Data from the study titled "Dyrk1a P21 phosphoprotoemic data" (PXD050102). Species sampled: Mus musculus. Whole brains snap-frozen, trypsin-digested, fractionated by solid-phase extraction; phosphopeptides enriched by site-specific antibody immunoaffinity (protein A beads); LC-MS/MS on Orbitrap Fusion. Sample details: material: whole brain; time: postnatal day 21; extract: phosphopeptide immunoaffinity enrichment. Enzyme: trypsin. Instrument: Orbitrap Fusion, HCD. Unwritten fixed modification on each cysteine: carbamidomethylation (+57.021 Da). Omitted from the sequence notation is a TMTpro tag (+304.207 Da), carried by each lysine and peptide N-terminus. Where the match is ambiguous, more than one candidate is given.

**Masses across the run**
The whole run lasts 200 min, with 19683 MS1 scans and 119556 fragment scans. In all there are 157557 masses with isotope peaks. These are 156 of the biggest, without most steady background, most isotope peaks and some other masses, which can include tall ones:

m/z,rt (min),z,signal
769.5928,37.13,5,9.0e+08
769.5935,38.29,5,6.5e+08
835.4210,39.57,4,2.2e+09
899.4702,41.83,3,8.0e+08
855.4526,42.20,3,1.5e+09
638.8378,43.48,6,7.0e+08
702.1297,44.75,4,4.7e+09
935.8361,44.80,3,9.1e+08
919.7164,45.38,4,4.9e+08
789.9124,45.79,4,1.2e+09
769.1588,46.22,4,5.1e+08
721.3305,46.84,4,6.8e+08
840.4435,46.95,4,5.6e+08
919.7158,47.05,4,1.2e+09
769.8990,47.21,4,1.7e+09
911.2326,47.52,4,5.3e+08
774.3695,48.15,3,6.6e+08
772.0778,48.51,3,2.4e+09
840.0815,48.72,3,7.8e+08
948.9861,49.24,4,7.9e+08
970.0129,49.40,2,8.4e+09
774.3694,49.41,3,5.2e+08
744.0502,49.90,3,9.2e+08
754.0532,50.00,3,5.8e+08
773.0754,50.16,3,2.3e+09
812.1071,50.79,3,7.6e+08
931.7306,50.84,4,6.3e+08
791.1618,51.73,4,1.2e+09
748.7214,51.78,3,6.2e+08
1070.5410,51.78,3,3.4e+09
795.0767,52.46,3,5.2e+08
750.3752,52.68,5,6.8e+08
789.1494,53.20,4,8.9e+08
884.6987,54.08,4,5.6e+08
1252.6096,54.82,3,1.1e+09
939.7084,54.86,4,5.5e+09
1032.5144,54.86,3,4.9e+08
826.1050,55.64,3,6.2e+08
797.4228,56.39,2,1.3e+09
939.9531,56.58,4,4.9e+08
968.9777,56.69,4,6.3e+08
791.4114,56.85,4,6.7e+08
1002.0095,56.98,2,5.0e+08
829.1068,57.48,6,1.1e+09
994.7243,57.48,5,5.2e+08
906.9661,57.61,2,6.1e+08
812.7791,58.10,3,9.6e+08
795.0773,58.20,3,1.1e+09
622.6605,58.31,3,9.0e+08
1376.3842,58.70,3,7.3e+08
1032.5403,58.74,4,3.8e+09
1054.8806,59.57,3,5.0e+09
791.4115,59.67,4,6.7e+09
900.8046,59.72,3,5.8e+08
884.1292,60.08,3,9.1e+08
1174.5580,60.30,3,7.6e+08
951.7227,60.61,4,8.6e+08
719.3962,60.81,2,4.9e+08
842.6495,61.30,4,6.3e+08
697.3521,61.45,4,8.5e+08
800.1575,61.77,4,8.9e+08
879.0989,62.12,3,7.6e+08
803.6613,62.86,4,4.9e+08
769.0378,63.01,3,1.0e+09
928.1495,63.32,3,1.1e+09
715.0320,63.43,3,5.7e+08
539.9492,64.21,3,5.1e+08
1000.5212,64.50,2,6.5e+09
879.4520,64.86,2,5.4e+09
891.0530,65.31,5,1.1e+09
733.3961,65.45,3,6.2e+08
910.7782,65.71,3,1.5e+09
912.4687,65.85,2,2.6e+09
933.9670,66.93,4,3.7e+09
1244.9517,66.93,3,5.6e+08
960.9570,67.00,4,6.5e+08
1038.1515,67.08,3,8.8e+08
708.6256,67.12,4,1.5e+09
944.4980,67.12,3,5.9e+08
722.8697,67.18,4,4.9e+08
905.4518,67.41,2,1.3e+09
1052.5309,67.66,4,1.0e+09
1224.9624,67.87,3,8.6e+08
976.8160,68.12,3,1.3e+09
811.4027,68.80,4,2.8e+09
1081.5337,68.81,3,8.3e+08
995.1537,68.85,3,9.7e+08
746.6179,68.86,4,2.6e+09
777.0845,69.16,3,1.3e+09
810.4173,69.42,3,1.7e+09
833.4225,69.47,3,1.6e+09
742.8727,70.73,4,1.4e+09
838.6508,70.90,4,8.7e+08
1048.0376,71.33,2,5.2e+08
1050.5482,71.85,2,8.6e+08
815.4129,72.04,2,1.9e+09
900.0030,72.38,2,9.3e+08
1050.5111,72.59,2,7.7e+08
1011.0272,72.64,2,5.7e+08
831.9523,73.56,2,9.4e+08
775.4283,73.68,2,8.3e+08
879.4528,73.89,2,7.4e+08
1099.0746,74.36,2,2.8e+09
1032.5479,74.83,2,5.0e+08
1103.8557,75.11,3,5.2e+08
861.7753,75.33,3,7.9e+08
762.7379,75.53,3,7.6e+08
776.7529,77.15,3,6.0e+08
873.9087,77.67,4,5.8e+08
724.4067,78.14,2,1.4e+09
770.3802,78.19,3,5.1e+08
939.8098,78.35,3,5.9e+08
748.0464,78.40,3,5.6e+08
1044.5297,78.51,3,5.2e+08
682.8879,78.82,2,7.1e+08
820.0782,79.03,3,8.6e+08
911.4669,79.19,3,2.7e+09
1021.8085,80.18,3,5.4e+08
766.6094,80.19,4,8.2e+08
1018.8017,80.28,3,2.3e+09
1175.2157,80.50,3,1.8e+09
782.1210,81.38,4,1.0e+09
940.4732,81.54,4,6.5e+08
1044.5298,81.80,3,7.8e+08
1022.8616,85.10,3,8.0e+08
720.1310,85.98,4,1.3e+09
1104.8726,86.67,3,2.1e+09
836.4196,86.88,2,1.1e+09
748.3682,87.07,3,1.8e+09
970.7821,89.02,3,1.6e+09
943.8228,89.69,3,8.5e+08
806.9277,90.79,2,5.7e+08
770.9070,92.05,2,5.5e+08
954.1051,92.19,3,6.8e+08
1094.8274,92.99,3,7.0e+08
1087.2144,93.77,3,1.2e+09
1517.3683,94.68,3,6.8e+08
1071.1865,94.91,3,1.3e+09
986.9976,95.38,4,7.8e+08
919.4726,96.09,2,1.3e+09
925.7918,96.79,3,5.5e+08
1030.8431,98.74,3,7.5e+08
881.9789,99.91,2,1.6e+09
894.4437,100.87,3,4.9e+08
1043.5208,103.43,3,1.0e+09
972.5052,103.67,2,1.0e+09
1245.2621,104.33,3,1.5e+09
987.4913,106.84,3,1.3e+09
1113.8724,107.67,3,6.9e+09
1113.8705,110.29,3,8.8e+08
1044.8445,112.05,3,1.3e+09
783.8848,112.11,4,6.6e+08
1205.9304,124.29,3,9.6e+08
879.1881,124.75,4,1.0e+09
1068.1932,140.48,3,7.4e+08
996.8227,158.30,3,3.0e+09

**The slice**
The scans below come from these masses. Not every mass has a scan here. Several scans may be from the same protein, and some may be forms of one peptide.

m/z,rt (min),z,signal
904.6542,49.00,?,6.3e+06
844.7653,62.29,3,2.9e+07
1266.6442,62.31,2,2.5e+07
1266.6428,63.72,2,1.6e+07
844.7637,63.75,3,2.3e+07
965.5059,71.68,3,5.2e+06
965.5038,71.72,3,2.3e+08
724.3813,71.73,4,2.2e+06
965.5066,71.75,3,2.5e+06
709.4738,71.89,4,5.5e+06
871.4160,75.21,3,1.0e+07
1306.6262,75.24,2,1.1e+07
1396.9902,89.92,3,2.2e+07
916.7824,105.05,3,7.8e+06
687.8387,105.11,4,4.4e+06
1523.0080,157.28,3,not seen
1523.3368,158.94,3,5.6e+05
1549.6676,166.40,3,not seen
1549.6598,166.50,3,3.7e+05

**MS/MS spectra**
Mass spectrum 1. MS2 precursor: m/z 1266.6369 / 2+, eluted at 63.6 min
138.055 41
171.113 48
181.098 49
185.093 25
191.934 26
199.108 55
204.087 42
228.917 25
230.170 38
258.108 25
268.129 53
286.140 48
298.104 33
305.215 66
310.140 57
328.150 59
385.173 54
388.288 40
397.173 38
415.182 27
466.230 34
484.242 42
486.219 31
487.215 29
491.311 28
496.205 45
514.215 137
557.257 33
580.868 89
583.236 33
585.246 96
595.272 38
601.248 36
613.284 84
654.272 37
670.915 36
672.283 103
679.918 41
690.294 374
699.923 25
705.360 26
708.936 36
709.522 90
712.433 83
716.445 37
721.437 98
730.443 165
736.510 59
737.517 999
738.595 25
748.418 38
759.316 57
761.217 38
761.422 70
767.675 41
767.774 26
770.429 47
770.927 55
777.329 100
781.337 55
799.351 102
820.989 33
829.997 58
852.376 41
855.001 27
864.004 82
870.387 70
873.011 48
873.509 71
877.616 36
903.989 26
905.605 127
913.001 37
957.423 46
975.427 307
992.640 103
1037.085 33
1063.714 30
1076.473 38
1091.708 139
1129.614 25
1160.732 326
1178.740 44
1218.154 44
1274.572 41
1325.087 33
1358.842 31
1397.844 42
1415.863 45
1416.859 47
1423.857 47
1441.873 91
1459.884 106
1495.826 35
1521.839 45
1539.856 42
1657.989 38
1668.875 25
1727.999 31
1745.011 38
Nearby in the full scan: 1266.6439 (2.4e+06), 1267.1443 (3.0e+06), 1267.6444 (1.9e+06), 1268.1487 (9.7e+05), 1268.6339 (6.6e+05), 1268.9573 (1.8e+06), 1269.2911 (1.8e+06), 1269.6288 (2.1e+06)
Identified fragments:
mz,ion
690.294,y7
777.329,y8 +S
975.427,y10 +PT
1076.473,y11 +T
1274.572,y13 +PT
737.517,b1 +K
905.605,b3 +PA
992.640,b4 +S
1091.708,b5 +V
672.283,y7-H2O
759.316,y8-H2O
957.423,y10-H2O
1160.732,b6-H3PO4
1459.884,b9-H3PO4
1539.856,b9-H2O
730.443,b9-H3PO4 2+
770.429,b9-H2O 2+
1657.989,b11-H3PO4
1745.011,b12-H3PO4
873.011,b12-H3PO4 2+
1129.614,b17-H3PO4 2+
709.522,a1
877.616,a3
1063.714,a5
171.113,int PT-CO
181.098,int PT-H2O
185.093,int SP
199.108,int PT
258.108,int GEA
268.129,int PTS-H2O
286.140,int PTS
310.140,int PTE-H2O
328.150,int PTE
385.173,int PTEG
415.182,int SPTE
484.242,int PTSPT
514.215,int PTEGE
613.284,int PTSPTE
305.215,intact tag
770.927,b9-H2O 2+ M+1
873.509,b12-H3PO4 2+ M+1
Proposed peptides:
- KPASVS(ph)PTTPTSPTEGEAS (98%)

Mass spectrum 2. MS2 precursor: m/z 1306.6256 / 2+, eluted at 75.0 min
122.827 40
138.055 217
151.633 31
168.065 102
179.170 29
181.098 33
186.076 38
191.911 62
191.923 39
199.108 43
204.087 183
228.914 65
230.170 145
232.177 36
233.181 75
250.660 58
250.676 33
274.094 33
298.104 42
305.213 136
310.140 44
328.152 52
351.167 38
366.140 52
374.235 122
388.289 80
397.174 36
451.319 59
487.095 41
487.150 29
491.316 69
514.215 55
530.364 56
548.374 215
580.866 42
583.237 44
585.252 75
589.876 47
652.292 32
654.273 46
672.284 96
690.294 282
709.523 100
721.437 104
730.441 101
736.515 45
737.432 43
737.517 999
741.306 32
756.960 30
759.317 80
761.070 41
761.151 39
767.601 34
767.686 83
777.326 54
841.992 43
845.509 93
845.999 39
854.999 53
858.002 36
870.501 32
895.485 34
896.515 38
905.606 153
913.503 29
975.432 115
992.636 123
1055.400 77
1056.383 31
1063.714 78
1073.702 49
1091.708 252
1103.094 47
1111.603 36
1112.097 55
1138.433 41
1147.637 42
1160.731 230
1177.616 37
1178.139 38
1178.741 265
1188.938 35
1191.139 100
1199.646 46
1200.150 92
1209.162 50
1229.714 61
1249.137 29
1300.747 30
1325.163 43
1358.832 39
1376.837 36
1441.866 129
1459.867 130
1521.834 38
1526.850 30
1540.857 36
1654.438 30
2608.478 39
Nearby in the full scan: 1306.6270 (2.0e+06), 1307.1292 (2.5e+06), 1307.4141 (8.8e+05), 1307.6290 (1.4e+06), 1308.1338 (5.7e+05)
Compared with scan 1, this peptide measures about 79.98 Da heavier. The peaks in common include scan 1's b1, b3, b4, b5 and y7. Shifted by that mass: that scan's y10 to 1055.400.
Identified fragments:
mz,ion
690.294,y7
1055.400,y10 +PTS(ph)
737.517,b1 +K
905.606,b3 +PA
992.636,b4 +S
1091.708,b5 +V
1178.741,b6 +S
1376.837,b8 +PT
672.284,y7-H2O
759.317,y8-H3PO4
1138.433,y11-H3PO4
1073.702,b5-H2O
1160.731,b6-H2O
1358.832,b8-H2O
1459.867,b9-H3PO4
730.441,b9-H3PO4 2+
709.523,a1
1063.714,a5
310.140,int PTE-H2O
328.152,int PTE
514.215,int PTEGE
585.252,int PTEGEA
305.213,intact tag
Proposed peptides:
- KPASVSPTT(ph)PTS(ph)PTEGEAS (70%)
- KPASVSPTT(ph)PT(ph)SPTEGEAS (25%)
The doubt is over which residue is modified.

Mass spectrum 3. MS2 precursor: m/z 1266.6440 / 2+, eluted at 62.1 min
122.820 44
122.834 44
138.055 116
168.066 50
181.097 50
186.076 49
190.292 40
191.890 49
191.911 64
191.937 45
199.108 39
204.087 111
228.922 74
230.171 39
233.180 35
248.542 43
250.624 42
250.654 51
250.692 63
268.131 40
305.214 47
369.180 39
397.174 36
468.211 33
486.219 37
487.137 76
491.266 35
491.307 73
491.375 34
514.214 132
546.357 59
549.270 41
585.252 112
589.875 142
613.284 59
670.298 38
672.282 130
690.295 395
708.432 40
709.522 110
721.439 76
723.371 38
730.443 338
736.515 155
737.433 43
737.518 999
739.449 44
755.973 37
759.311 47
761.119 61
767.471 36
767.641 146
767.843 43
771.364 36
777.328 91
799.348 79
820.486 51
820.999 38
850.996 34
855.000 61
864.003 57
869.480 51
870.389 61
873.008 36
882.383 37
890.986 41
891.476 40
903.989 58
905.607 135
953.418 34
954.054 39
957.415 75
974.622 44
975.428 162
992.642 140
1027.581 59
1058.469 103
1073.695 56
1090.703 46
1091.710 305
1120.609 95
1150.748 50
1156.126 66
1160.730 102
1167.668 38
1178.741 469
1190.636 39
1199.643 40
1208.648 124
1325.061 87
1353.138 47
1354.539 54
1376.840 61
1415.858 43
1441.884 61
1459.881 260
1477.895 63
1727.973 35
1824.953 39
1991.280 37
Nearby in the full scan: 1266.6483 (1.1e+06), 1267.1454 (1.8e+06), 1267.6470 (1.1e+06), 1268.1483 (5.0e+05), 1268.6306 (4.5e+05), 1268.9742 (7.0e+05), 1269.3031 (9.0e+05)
Same precursor as scan 1, but 2 min earlier. A modification may sit on another residue here, which would move the fragments between the two sites. Recurring here: that scan's b1, b3, b4, b5, y7, y8 and y10.
Identified fragments:
mz,ion
690.295,y7
777.328,y8 +S
975.428,y10 +PT
1354.539,y13 +PTT(ph)
737.518,b1 +K
905.607,b3 +PA
992.642,b4 +S
1091.710,b5 +V
1178.741,b6 +S
1376.840,b8 +PT
672.282,y7-H2O
759.311,y8-H2O
957.415,y10-H2O
1058.469,y11-H3PO4
974.622,b4-H2O
1073.695,b5-H2O
1160.730,b6-H2O
1459.881,b9-H3PO4
730.443,b9-H3PO4 2+
869.480,b11-H2O 2+
873.008,b12-H3PO4 2+
709.522,a1
1150.748,a6
181.097,int PT-H2O
199.108,int PT
514.214,int PTEGE
585.252,int PTEGEA
613.284,int PTSPTE
305.214,intact tag
Proposed peptides:
- KPASVSPTT(ph)PTSPTEGEAS (90%)

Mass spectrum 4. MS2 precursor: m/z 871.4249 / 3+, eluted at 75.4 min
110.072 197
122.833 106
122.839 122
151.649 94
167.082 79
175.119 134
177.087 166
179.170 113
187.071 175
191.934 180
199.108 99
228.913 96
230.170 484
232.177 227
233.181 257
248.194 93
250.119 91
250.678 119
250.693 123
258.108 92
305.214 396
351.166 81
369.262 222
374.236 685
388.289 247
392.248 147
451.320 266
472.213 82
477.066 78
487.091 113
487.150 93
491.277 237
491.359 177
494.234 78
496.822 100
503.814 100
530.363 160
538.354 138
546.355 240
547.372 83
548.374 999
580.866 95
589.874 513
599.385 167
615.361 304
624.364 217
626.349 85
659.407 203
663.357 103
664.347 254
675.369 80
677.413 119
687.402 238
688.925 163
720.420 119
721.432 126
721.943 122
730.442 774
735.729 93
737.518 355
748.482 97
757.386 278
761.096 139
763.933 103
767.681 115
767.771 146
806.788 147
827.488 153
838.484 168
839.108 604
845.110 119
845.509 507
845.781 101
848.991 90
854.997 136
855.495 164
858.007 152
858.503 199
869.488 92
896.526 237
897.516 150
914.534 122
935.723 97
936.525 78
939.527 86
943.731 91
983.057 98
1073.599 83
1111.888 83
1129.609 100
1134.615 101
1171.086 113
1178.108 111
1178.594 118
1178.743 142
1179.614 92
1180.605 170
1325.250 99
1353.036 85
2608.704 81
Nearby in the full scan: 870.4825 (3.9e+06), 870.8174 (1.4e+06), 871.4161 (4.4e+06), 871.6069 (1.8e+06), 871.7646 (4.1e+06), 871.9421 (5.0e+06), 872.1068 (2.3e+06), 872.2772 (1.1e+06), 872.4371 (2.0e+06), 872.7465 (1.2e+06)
Identified fragments:
mz,ion
177.087,y2 +AS
737.518,b1 +K
369.262,b1 2+
496.822,b4 2+ +PAS
546.355,b5 2+ +V
1178.743,b6 +S
589.874,b6 2+
688.925,b8 2+ +PT
580.866,b6-H2O 2+
730.442,b9-H3PO4 2+
305.214,intact tag
Proposed peptides:
- KPASVSPTT(ph)PTS(ph)PTEGEAS (60%)
- KPASVSPTT(ph)PTSPT(ph)EGEAS (10%)
- KPASVSPTT(ph)PT(ph)SPTEGEAS (10%)
The doubt is over which residue is modified.

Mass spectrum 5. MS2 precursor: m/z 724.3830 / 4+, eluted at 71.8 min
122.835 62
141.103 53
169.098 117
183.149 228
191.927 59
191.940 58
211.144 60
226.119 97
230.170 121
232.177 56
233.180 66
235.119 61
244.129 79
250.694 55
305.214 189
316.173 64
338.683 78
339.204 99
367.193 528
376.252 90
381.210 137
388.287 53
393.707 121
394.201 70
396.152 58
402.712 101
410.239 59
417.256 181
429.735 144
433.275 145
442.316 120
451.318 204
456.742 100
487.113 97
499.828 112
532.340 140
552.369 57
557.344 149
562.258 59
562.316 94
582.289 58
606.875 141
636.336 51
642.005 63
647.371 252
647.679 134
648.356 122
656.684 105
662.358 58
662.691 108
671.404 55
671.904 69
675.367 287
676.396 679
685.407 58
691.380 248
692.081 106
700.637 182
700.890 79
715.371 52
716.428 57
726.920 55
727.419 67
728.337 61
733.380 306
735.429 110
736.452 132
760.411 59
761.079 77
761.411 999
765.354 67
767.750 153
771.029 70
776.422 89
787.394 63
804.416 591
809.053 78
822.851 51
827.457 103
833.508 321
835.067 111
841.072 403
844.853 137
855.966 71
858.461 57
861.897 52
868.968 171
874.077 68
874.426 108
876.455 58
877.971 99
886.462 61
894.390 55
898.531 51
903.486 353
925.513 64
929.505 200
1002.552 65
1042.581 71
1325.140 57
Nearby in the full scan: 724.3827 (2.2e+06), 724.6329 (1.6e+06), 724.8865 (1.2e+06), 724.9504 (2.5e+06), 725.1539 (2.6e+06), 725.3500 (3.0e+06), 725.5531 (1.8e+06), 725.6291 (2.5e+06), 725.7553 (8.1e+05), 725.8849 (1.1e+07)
Identified fragments:
mz,ion
451.318,y1 +K
442.316,y2 2+ +K
499.828,y3 2+ +D
557.344,y4 2+ +D
606.875,y5 2+ +V
671.404,y6 2+ +E
735.429,y7 2+ +Q
876.455,y9 2+ +S(ph)D
532.340,b3 +GGI
647.371,b4 +D
761.411,b5 +N
858.461,b6 +P
929.505,b7 +A
1042.581,b8 +I
726.920,y7-NH3 2+
827.457,y9-H3PO4 2+
877.971,y10-H3PO4 2+
305.214,intact tag
671.904,y6 2+ M+1
727.419,y7-NH3 2+ M+1
Proposed peptides:
- GGIDNPAITS(ph)DQEVDDKK (90%)
- GGIDNPAIT(ph)SDQEVDDKK (10%)
The doubt is over which residue is modified.

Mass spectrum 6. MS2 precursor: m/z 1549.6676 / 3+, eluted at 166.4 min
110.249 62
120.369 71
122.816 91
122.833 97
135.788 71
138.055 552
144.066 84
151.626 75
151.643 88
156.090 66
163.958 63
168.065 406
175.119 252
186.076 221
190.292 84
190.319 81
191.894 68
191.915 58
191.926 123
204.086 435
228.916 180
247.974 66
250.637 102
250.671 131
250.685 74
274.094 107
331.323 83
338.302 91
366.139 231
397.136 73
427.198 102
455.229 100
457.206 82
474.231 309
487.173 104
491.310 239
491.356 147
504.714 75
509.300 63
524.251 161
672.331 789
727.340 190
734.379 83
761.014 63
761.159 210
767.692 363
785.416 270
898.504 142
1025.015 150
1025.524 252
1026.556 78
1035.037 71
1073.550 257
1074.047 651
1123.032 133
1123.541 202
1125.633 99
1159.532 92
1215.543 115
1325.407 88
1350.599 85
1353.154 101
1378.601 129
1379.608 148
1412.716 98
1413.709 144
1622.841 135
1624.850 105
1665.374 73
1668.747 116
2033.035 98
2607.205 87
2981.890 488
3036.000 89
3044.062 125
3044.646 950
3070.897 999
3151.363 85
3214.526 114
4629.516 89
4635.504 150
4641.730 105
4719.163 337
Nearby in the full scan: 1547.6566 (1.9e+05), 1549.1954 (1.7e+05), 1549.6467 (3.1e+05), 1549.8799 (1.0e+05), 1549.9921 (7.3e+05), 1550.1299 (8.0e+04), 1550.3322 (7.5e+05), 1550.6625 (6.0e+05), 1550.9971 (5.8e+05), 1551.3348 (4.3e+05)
Identified fragments:
mz,ion
175.119,y1 +R
474.231,y4 +PSD
672.331,y6 +PT
785.416,y7 +L
898.504,y8 +L
1026.556,y9 +Q
1125.633,y10 +V
1622.841,y15
727.340,b3 +DCF
1215.543,b7
1378.601,b8 +Y
457.206,y4-NH3
1025.015,y19-H3PO4 2+
1073.550,y20-H3PO4 2+
1379.608,y25-NH3 2+
455.229,int PPPY
1025.524,y19-H3PO4 2+ M+1
1074.047,y20-H3PO4 2+ M+1
Proposed peptides:
- DCFPYNNYPDS(ph)DDDTEAPPPYS(ph)PIGDDVQLLPTPSDR (65%)
- DCFPYNNYPDSDDDT(ph)EAPPPYS(ph)PIGDDVQLLPTPSDR (25%)
The doubt is over which residue is modified.

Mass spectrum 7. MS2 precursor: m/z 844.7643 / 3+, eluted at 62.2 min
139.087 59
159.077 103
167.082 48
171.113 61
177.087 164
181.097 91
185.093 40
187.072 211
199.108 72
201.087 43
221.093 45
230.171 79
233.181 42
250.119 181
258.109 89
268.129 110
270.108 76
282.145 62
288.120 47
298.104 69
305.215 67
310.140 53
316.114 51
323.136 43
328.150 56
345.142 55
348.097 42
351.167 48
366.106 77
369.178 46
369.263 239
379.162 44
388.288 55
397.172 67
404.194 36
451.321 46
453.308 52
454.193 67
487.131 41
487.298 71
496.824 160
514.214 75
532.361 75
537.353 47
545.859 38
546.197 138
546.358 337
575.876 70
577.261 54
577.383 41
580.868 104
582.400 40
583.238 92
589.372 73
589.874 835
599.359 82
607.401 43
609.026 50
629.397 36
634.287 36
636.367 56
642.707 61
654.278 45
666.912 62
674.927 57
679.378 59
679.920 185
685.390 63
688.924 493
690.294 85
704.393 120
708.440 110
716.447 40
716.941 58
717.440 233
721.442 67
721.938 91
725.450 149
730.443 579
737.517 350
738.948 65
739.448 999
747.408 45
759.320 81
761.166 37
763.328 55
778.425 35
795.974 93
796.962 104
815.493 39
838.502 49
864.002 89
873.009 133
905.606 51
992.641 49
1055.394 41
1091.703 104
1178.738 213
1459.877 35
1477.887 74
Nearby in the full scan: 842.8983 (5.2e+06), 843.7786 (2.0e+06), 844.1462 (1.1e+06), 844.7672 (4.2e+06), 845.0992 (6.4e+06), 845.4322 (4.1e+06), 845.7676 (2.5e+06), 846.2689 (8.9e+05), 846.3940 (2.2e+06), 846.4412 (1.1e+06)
The same neutral mass as scan 3, at another charge and at about the same time. A modification may sit on another residue here, which would move the fragments between the two sites. Shared peaks include that scan's b1, b3, b4, b5, b6 and y7.
Identified fragments:
mz,ion
177.087,y2 +AS
690.294,y7
1055.394,y10 +PTS(ph)
737.517,b1 +K
369.263,b1 2+
905.606,b3 +PA
453.308,b3 2+
992.641,b4 +S
496.824,b4 2+
1091.703,b5 +V
546.358,b5 2+
1178.738,b6 +S
589.874,b6 2+
688.924,b8 2+ +PT
1477.887,b9 +T
739.448,b9 2+
838.502,b11 2+ +PT
159.077,y2-H2O
288.120,y3-H2O
345.142,y4-H2O
759.320,y8-H3PO4
537.353,b5-H2O 2+
580.868,b6-H2O 2+
629.397,b7-H2O 2+
679.920,b8-H2O 2+
1459.877,b9-H2O
730.443,b9-H2O 2+
873.009,b12-H3PO4 2+
167.082,int SP-H2O
171.113,int PT-CO
181.097,int PT-H2O
185.093,int SP
187.072,int EG
199.108,int PT
201.087,int EA
258.109,int GEA
298.104,int EGE-H2O
310.140,int PTE-H2O
316.114,int EGE
328.150,int PTE
348.097,int PTS(ph)-H2O
366.106,int PTS(ph)
514.214,int PTEGE
305.215,intact tag
Proposed peptides:
- KPASVSPTTPTS(ph)PTEGEAS (98%)

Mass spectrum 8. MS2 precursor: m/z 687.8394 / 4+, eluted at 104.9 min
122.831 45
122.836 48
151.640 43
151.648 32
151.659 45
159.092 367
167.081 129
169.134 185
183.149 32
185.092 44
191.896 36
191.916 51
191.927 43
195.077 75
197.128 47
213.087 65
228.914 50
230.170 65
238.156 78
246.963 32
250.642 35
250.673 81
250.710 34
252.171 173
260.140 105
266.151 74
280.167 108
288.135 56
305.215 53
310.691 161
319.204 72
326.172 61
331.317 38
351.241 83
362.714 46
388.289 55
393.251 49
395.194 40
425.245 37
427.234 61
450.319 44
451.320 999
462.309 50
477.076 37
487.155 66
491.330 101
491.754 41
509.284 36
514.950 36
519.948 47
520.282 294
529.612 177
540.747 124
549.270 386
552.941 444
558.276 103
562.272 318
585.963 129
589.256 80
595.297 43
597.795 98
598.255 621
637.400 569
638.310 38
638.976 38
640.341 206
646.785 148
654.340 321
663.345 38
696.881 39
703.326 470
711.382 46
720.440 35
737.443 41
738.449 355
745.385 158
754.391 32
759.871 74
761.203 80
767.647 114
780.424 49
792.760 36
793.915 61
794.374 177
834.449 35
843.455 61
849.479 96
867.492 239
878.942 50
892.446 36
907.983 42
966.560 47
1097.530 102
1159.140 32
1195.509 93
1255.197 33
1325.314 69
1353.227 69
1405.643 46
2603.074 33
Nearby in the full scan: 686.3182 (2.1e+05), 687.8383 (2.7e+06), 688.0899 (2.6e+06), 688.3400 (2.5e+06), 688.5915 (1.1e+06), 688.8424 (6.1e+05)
Identified fragments:
mz,ion
451.320,y1 +K
637.400,y2 +W
319.204,y2 2+
738.449,y3 +T
867.492,y4 +E
966.560,y5 +V
540.747,b6 2+
1195.509,b7 +D
598.255,b7 2+
646.785,b8 2+ +P
1405.643,b9 +L
703.326,b9 2+
759.871,b10 2+ +L
310.691,y2-NH3 2+
720.440,y3-H2O
849.479,y4-H2O
425.245,y4-H2O 2+
362.714,b4-H3PO4 2+
427.234,b5-H3PO4 2+
491.754,b6-H3PO4 2+
1097.530,b7-H3PO4
549.270,b7-H3PO4 2+
589.256,b7-H2O 2+
597.795,b8-H3PO4 2+
654.340,b9-H3PO4 2+
794.374,b11-H3PO4 2+
892.446,b13-H3PO4 2+
663.345,precursor-H3PO4 4+
169.134,int PV-CO
185.092,int DP-CO
197.128,int PV
213.087,int DP
260.140,int TW-CO
288.135,int TW
326.172,int DPL
159.092,immonium W
305.215,intact tag
Proposed peptides:
- HRGS(ph)EEDPLLS(ph)PVETWK (99%)

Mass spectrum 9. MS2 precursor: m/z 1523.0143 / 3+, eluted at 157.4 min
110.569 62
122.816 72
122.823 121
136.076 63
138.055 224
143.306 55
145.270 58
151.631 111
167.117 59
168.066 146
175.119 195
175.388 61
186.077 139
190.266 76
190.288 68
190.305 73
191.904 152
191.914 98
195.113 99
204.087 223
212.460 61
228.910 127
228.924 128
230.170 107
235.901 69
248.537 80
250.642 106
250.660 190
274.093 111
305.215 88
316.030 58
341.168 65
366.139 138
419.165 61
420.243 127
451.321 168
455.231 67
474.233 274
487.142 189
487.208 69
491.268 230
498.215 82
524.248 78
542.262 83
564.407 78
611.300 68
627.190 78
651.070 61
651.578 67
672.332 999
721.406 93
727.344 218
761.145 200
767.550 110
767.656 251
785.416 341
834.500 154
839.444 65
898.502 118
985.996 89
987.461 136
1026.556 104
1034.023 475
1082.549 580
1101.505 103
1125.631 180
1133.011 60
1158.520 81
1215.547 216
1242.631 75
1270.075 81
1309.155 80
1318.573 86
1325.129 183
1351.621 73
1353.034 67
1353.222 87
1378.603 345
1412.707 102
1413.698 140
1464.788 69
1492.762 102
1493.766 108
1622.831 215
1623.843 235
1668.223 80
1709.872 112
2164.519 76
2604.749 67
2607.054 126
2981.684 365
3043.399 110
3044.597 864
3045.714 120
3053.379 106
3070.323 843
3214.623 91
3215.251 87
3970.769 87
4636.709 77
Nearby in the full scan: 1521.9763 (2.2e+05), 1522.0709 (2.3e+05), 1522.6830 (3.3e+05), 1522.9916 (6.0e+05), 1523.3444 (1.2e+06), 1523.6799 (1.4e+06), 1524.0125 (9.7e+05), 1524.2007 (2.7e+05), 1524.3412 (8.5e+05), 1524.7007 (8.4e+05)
Identified fragments:
mz,ion
175.119,y1 +R
474.233,y4 +PSD
672.332,y6 +PT
785.416,y7 +L
898.502,y8 +L
1026.556,y9 +Q
1125.631,y10 +V
1412.707,y13 +GDD
1622.831,y15 +PI
1709.872,y16 +S
1034.023,y19 2+ +PPY
1082.549,y20 2+ +P
420.243,b1 +D
727.344,b3 +CF
987.461,b5 +PY
1101.505,b6 +N
1215.547,b7 +N
1378.603,b8 +Y
1668.223,y30-NH3 2+
455.231,int PPPY
542.262,int PPPYS
136.076,immonium Y
305.215,intact tag
1413.698,y13 M+1
1623.843,y15 M+1
Proposed peptides:
- DCFPYNNYPDS(ph)DDDTEAPPPYSPIGDDVQLLPTPSDR (65%)
- DCFPYNNYPDSDDDT(ph)EAPPPYSPIGDDVQLLPTPSDR (25%)
The doubt is over which residue is modified.

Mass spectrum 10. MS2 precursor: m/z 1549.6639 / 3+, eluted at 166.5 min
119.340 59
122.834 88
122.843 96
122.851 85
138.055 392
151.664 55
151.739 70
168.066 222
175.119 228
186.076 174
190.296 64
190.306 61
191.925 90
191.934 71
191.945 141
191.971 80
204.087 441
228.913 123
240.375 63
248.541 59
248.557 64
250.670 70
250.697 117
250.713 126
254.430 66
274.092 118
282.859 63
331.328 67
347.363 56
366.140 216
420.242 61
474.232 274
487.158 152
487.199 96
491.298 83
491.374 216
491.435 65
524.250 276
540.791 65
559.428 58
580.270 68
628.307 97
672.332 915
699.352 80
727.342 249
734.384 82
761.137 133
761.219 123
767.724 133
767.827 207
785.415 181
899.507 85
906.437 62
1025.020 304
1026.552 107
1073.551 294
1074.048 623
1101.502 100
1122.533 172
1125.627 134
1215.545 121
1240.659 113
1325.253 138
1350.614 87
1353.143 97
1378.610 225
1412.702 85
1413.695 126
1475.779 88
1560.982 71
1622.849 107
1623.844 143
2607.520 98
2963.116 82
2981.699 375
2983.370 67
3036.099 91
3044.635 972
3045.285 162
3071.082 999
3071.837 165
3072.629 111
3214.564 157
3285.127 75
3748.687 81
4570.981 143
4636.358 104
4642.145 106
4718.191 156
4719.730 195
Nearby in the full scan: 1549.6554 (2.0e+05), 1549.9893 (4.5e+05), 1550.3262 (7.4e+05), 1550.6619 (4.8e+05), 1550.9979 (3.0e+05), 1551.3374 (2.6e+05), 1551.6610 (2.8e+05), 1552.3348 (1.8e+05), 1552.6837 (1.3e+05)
Identified fragments:
mz,ion
175.119,y1 +R
474.232,y4 +PSD
672.332,y6 +PT
785.415,y7 +L
1026.552,y9 +QL
1125.627,y10 +V
1240.659,y11 +D
1412.702,y13 +GD
1622.849,y15 +PI
1122.533,y20 2+
420.242,b1 +D
580.270,b2 +C
727.342,b3 +F
1101.502,b6 +PYN
1215.545,b7 +N
1378.610,b8 +Y
1025.020,y19-H3PO4 2+
1073.551,y20-H3PO4 2+
699.352,a3
1350.614,a8
1074.048,y20-H3PO4 2+ M+1
1413.695,y13 M+1
1623.844,y15 M+1
Proposed peptides:
- DCFPYNNYPDS(ph)DDDTEAPPPYS(ph)PIGDDVQLLPTPSDR (65%)
- DCFPYNNYPDSDDDT(ph)EAPPPYS(ph)PIGDDVQLLPTPSDR (25%)
The doubt is over which residue is modified.

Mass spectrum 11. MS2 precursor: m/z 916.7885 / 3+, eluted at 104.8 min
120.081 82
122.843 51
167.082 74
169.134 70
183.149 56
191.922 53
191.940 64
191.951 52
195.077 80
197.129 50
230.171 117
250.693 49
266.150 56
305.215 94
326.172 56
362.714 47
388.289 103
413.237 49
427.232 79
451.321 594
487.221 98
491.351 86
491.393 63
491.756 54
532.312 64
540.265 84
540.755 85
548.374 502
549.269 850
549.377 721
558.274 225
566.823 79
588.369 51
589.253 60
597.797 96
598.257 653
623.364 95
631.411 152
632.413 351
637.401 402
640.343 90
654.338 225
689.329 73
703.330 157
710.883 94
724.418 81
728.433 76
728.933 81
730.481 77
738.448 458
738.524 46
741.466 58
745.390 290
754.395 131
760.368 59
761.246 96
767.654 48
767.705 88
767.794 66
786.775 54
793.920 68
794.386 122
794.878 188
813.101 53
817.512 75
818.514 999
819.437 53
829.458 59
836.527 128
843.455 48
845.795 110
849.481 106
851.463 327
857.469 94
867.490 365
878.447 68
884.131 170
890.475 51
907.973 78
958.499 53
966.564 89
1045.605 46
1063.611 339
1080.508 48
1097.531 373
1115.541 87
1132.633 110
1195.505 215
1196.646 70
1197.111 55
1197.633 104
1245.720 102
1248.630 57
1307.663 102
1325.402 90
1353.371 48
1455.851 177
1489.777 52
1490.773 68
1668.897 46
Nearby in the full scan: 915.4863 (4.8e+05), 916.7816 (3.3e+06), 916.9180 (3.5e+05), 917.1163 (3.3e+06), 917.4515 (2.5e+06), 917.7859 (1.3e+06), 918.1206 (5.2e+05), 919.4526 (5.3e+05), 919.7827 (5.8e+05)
Same neutral mass as scan 8, at another charge and at about the same time. Shared peaks include scan 8's b7, b7 2+, b9 2+, y1, y2, y3, y4 and y5.
Identified fragments:
mz,ion
451.321,y1 +K
637.401,y2 +W
738.448,y3 +T
867.490,y4 +E
966.564,y5 +V
1063.611,y6 +P
532.312,y6 2+
1195.505,b7
598.257,b7 2+
703.330,b9 2+ +PL
849.481,y4-H2O
1045.605,y6-H2O
1132.633,y7-H3PO4
566.823,y7-H3PO4 2+
1245.720,y8-H3PO4
623.364,y8-H3PO4 2+
1455.851,y10-H3PO4
728.433,y10-H3PO4 2+
724.418,b4-H3PO4
362.714,b4-H3PO4 2+
427.232,b5-H3PO4 2+
491.756,b6-H3PO4 2+
1097.531,b7-H3PO4
549.269,b7-H3PO4 2+
589.253,b7-H2O 2+
597.797,b8-H3PO4 2+
1307.663,b9-H3PO4
654.338,b9-H3PO4 2+
710.883,b10-H3PO4 2+
794.386,b11-H3PO4 2+
884.131,precursor-H3PO4 3+
169.134,int PV-CO
197.129,int PV
326.172,int DPL
305.215,intact tag
728.933,y10-H3PO4 2+ M+1
Proposed peptides:
- HRGS(ph)EEDPLLS(ph)PVETWK (99%)

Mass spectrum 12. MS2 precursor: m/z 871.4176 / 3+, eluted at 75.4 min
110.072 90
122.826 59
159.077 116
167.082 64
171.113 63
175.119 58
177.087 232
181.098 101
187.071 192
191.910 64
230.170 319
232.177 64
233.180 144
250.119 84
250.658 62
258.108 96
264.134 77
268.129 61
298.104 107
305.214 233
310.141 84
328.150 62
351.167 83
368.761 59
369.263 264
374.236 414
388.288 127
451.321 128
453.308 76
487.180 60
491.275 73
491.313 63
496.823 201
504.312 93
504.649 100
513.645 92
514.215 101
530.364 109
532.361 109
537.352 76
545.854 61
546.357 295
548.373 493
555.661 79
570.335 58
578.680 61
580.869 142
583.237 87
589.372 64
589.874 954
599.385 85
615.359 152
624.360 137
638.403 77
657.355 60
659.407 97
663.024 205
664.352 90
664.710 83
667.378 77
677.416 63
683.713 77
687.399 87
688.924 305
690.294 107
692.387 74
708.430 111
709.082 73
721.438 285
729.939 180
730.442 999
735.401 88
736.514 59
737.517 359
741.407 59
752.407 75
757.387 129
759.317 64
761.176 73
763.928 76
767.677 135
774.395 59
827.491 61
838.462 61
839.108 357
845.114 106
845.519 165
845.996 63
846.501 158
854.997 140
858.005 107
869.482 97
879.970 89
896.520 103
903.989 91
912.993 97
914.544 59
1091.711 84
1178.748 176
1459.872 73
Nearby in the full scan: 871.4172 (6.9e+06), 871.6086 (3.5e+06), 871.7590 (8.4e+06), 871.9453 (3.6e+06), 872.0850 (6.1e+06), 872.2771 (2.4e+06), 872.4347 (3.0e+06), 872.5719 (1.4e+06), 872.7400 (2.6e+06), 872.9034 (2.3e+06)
Relative to scan 3, the neutral mass is about 79.96 Da heavier. Shared peaks include that scan's b1, b5, b6 and y7.
Identified fragments:
mz,ion
177.087,y2 +AS
690.294,y7
737.517,b1 +K
369.263,b1 2+
453.308,b3 2+ +PA
496.823,b4 2+ +S
1091.711,b5 +V
546.357,b5 2+
1178.748,b6 +S
589.874,b6 2+
638.403,b7 2+ +P
688.924,b8 2+ +T
159.077,y2-H2O
759.317,y8-H3PO4
537.352,b5-H2O 2+
580.869,b6-H2O 2+
1459.872,b9-H3PO4
730.442,b9-H3PO4 2+
869.482,b11-H2O 2+
912.993,b12-H3PO4 2+
258.108,int GEA
310.141,int PTE-H2O
328.150,int PTE
514.215,int PTEGE
305.214,intact tag
Proposed peptides:
- KPASVSPTT(ph)PTS(ph)PTEGEAS (80%)
- KPASVSPTT(ph)PT(ph)SPTEGEAS (15%)
The doubt is over which residue is modified.

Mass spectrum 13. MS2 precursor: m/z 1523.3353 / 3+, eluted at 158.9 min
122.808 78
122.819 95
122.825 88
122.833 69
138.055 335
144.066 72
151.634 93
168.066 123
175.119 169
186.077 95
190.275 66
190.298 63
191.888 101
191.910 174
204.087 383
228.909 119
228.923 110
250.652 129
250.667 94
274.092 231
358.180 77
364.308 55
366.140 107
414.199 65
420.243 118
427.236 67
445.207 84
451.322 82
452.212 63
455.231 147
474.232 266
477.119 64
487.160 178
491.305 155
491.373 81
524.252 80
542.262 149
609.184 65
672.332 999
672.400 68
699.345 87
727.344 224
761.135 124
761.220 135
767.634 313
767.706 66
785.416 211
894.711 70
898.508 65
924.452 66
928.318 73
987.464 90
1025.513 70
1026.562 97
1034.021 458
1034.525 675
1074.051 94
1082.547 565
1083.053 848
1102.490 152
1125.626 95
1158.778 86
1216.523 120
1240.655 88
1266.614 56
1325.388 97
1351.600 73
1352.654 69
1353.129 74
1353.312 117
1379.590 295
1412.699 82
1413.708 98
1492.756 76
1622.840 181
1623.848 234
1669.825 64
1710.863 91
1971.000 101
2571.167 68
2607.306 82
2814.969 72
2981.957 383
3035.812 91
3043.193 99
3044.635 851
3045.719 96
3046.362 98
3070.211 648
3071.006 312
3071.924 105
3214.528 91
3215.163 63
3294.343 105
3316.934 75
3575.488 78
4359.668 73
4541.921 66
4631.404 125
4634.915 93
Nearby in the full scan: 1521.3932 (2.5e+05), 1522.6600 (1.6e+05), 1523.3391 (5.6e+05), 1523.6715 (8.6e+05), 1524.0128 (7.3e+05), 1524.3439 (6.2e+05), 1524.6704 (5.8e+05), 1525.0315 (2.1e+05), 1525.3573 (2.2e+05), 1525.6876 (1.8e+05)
Identified fragments:
mz,ion
175.119,y1 +R
474.232,y4 +PSD
672.332,y6 +PT
785.416,y7 +L
898.508,y8 +L
1026.562,y9 +Q
1125.626,y10 +V
1240.655,y11 +D
1412.699,y13 +GD
1622.840,y15 +PI
1034.021,y19 2+
1082.547,y20 2+ +P
420.243,b1 +D
727.344,b3 +CF
987.464,b5 +PY
1102.490,b6 +N(deam)
1216.523,b7 +N
3043.193,b23
1025.513,y19-NH3 2+
1074.051,y20-NH3 2+
699.345,a3
358.180,int PPY
445.207,int PPYS
455.231,int PPPY
542.262,int PPPYS
1034.525,y19 2+ M+1
1083.053,y20 2+ M+1
1413.708,y13 M+1
1623.848,y15 M+1
Proposed peptides:
- DCFPYN(deam)NY(ph)PDSDDDTEAPPPYSPIGDDVQLLPTPSDR (90%)

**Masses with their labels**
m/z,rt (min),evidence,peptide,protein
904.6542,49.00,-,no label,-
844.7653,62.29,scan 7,KPASVSPTTPTS(ph)PTEGEAS,Dync1li1
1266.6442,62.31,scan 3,KPASVSPTT(ph)PTSPTEGEAS,Dync1li1
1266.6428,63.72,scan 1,KPASVS(ph)PTTPTSPTEGEAS,Dync1li1
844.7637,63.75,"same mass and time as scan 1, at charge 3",KPASVS(ph)PTTPTSPTEGEAS,Dync1li1
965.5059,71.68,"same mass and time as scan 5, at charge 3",GGIDNPAITS(ph)DQEVDDKK (site uncertain),Arhgap5
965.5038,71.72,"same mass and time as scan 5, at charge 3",GGIDNPAITS(ph)DQEVDDKK (site uncertain),Arhgap5
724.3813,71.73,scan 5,GGIDNPAITS(ph)DQEVDDKK (site uncertain),Arhgap5
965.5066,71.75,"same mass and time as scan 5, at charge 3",GGIDNPAITS(ph)DQEVDDKK (site uncertain),Arhgap5
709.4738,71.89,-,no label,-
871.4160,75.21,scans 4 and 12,KPASVSPTT(ph)PTS(ph)PTEGEAS (site uncertain),Dync1li1
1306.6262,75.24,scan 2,KPASVSPTT(ph)PTS(ph)PTEGEAS (site uncertain),Dync1li1
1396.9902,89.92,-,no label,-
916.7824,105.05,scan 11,HRGS(ph)EEDPLLS(ph)PVETWK,Arhgap5
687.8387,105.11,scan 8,HRGS(ph)EEDPLLS(ph)PVETWK,Arhgap5
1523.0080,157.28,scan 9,DCFPYNNYPDS(ph)DDDTEAPPPYSPIGDDVQLLPTPSDR (site uncertain),Arhgap5
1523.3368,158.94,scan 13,DCFPYN(deam)NY(ph)PDSDDDTEAPPPYSPIGDDVQLLPTPSDR,Arhgap5
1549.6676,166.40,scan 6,DCFPYNNYPDS(ph)DDDTEAPPPYS(ph)PIGDDVQLLPTPSDR (site uncertain),Arhgap5
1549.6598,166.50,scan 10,DCFPYNNYPDS(ph)DDDTEAPPPYS(ph)PIGDDVQLLPTPSDR (site uncertain),Arhgap5

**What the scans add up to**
- Scans 5, 6, 8, 9, 10, 11 and 13: 3 peptides of Rho GTPase-activating protein 5 (Arhgap5, P97393). These scans cover residues 971-1007 and 1193-1227 of its 1503 residues.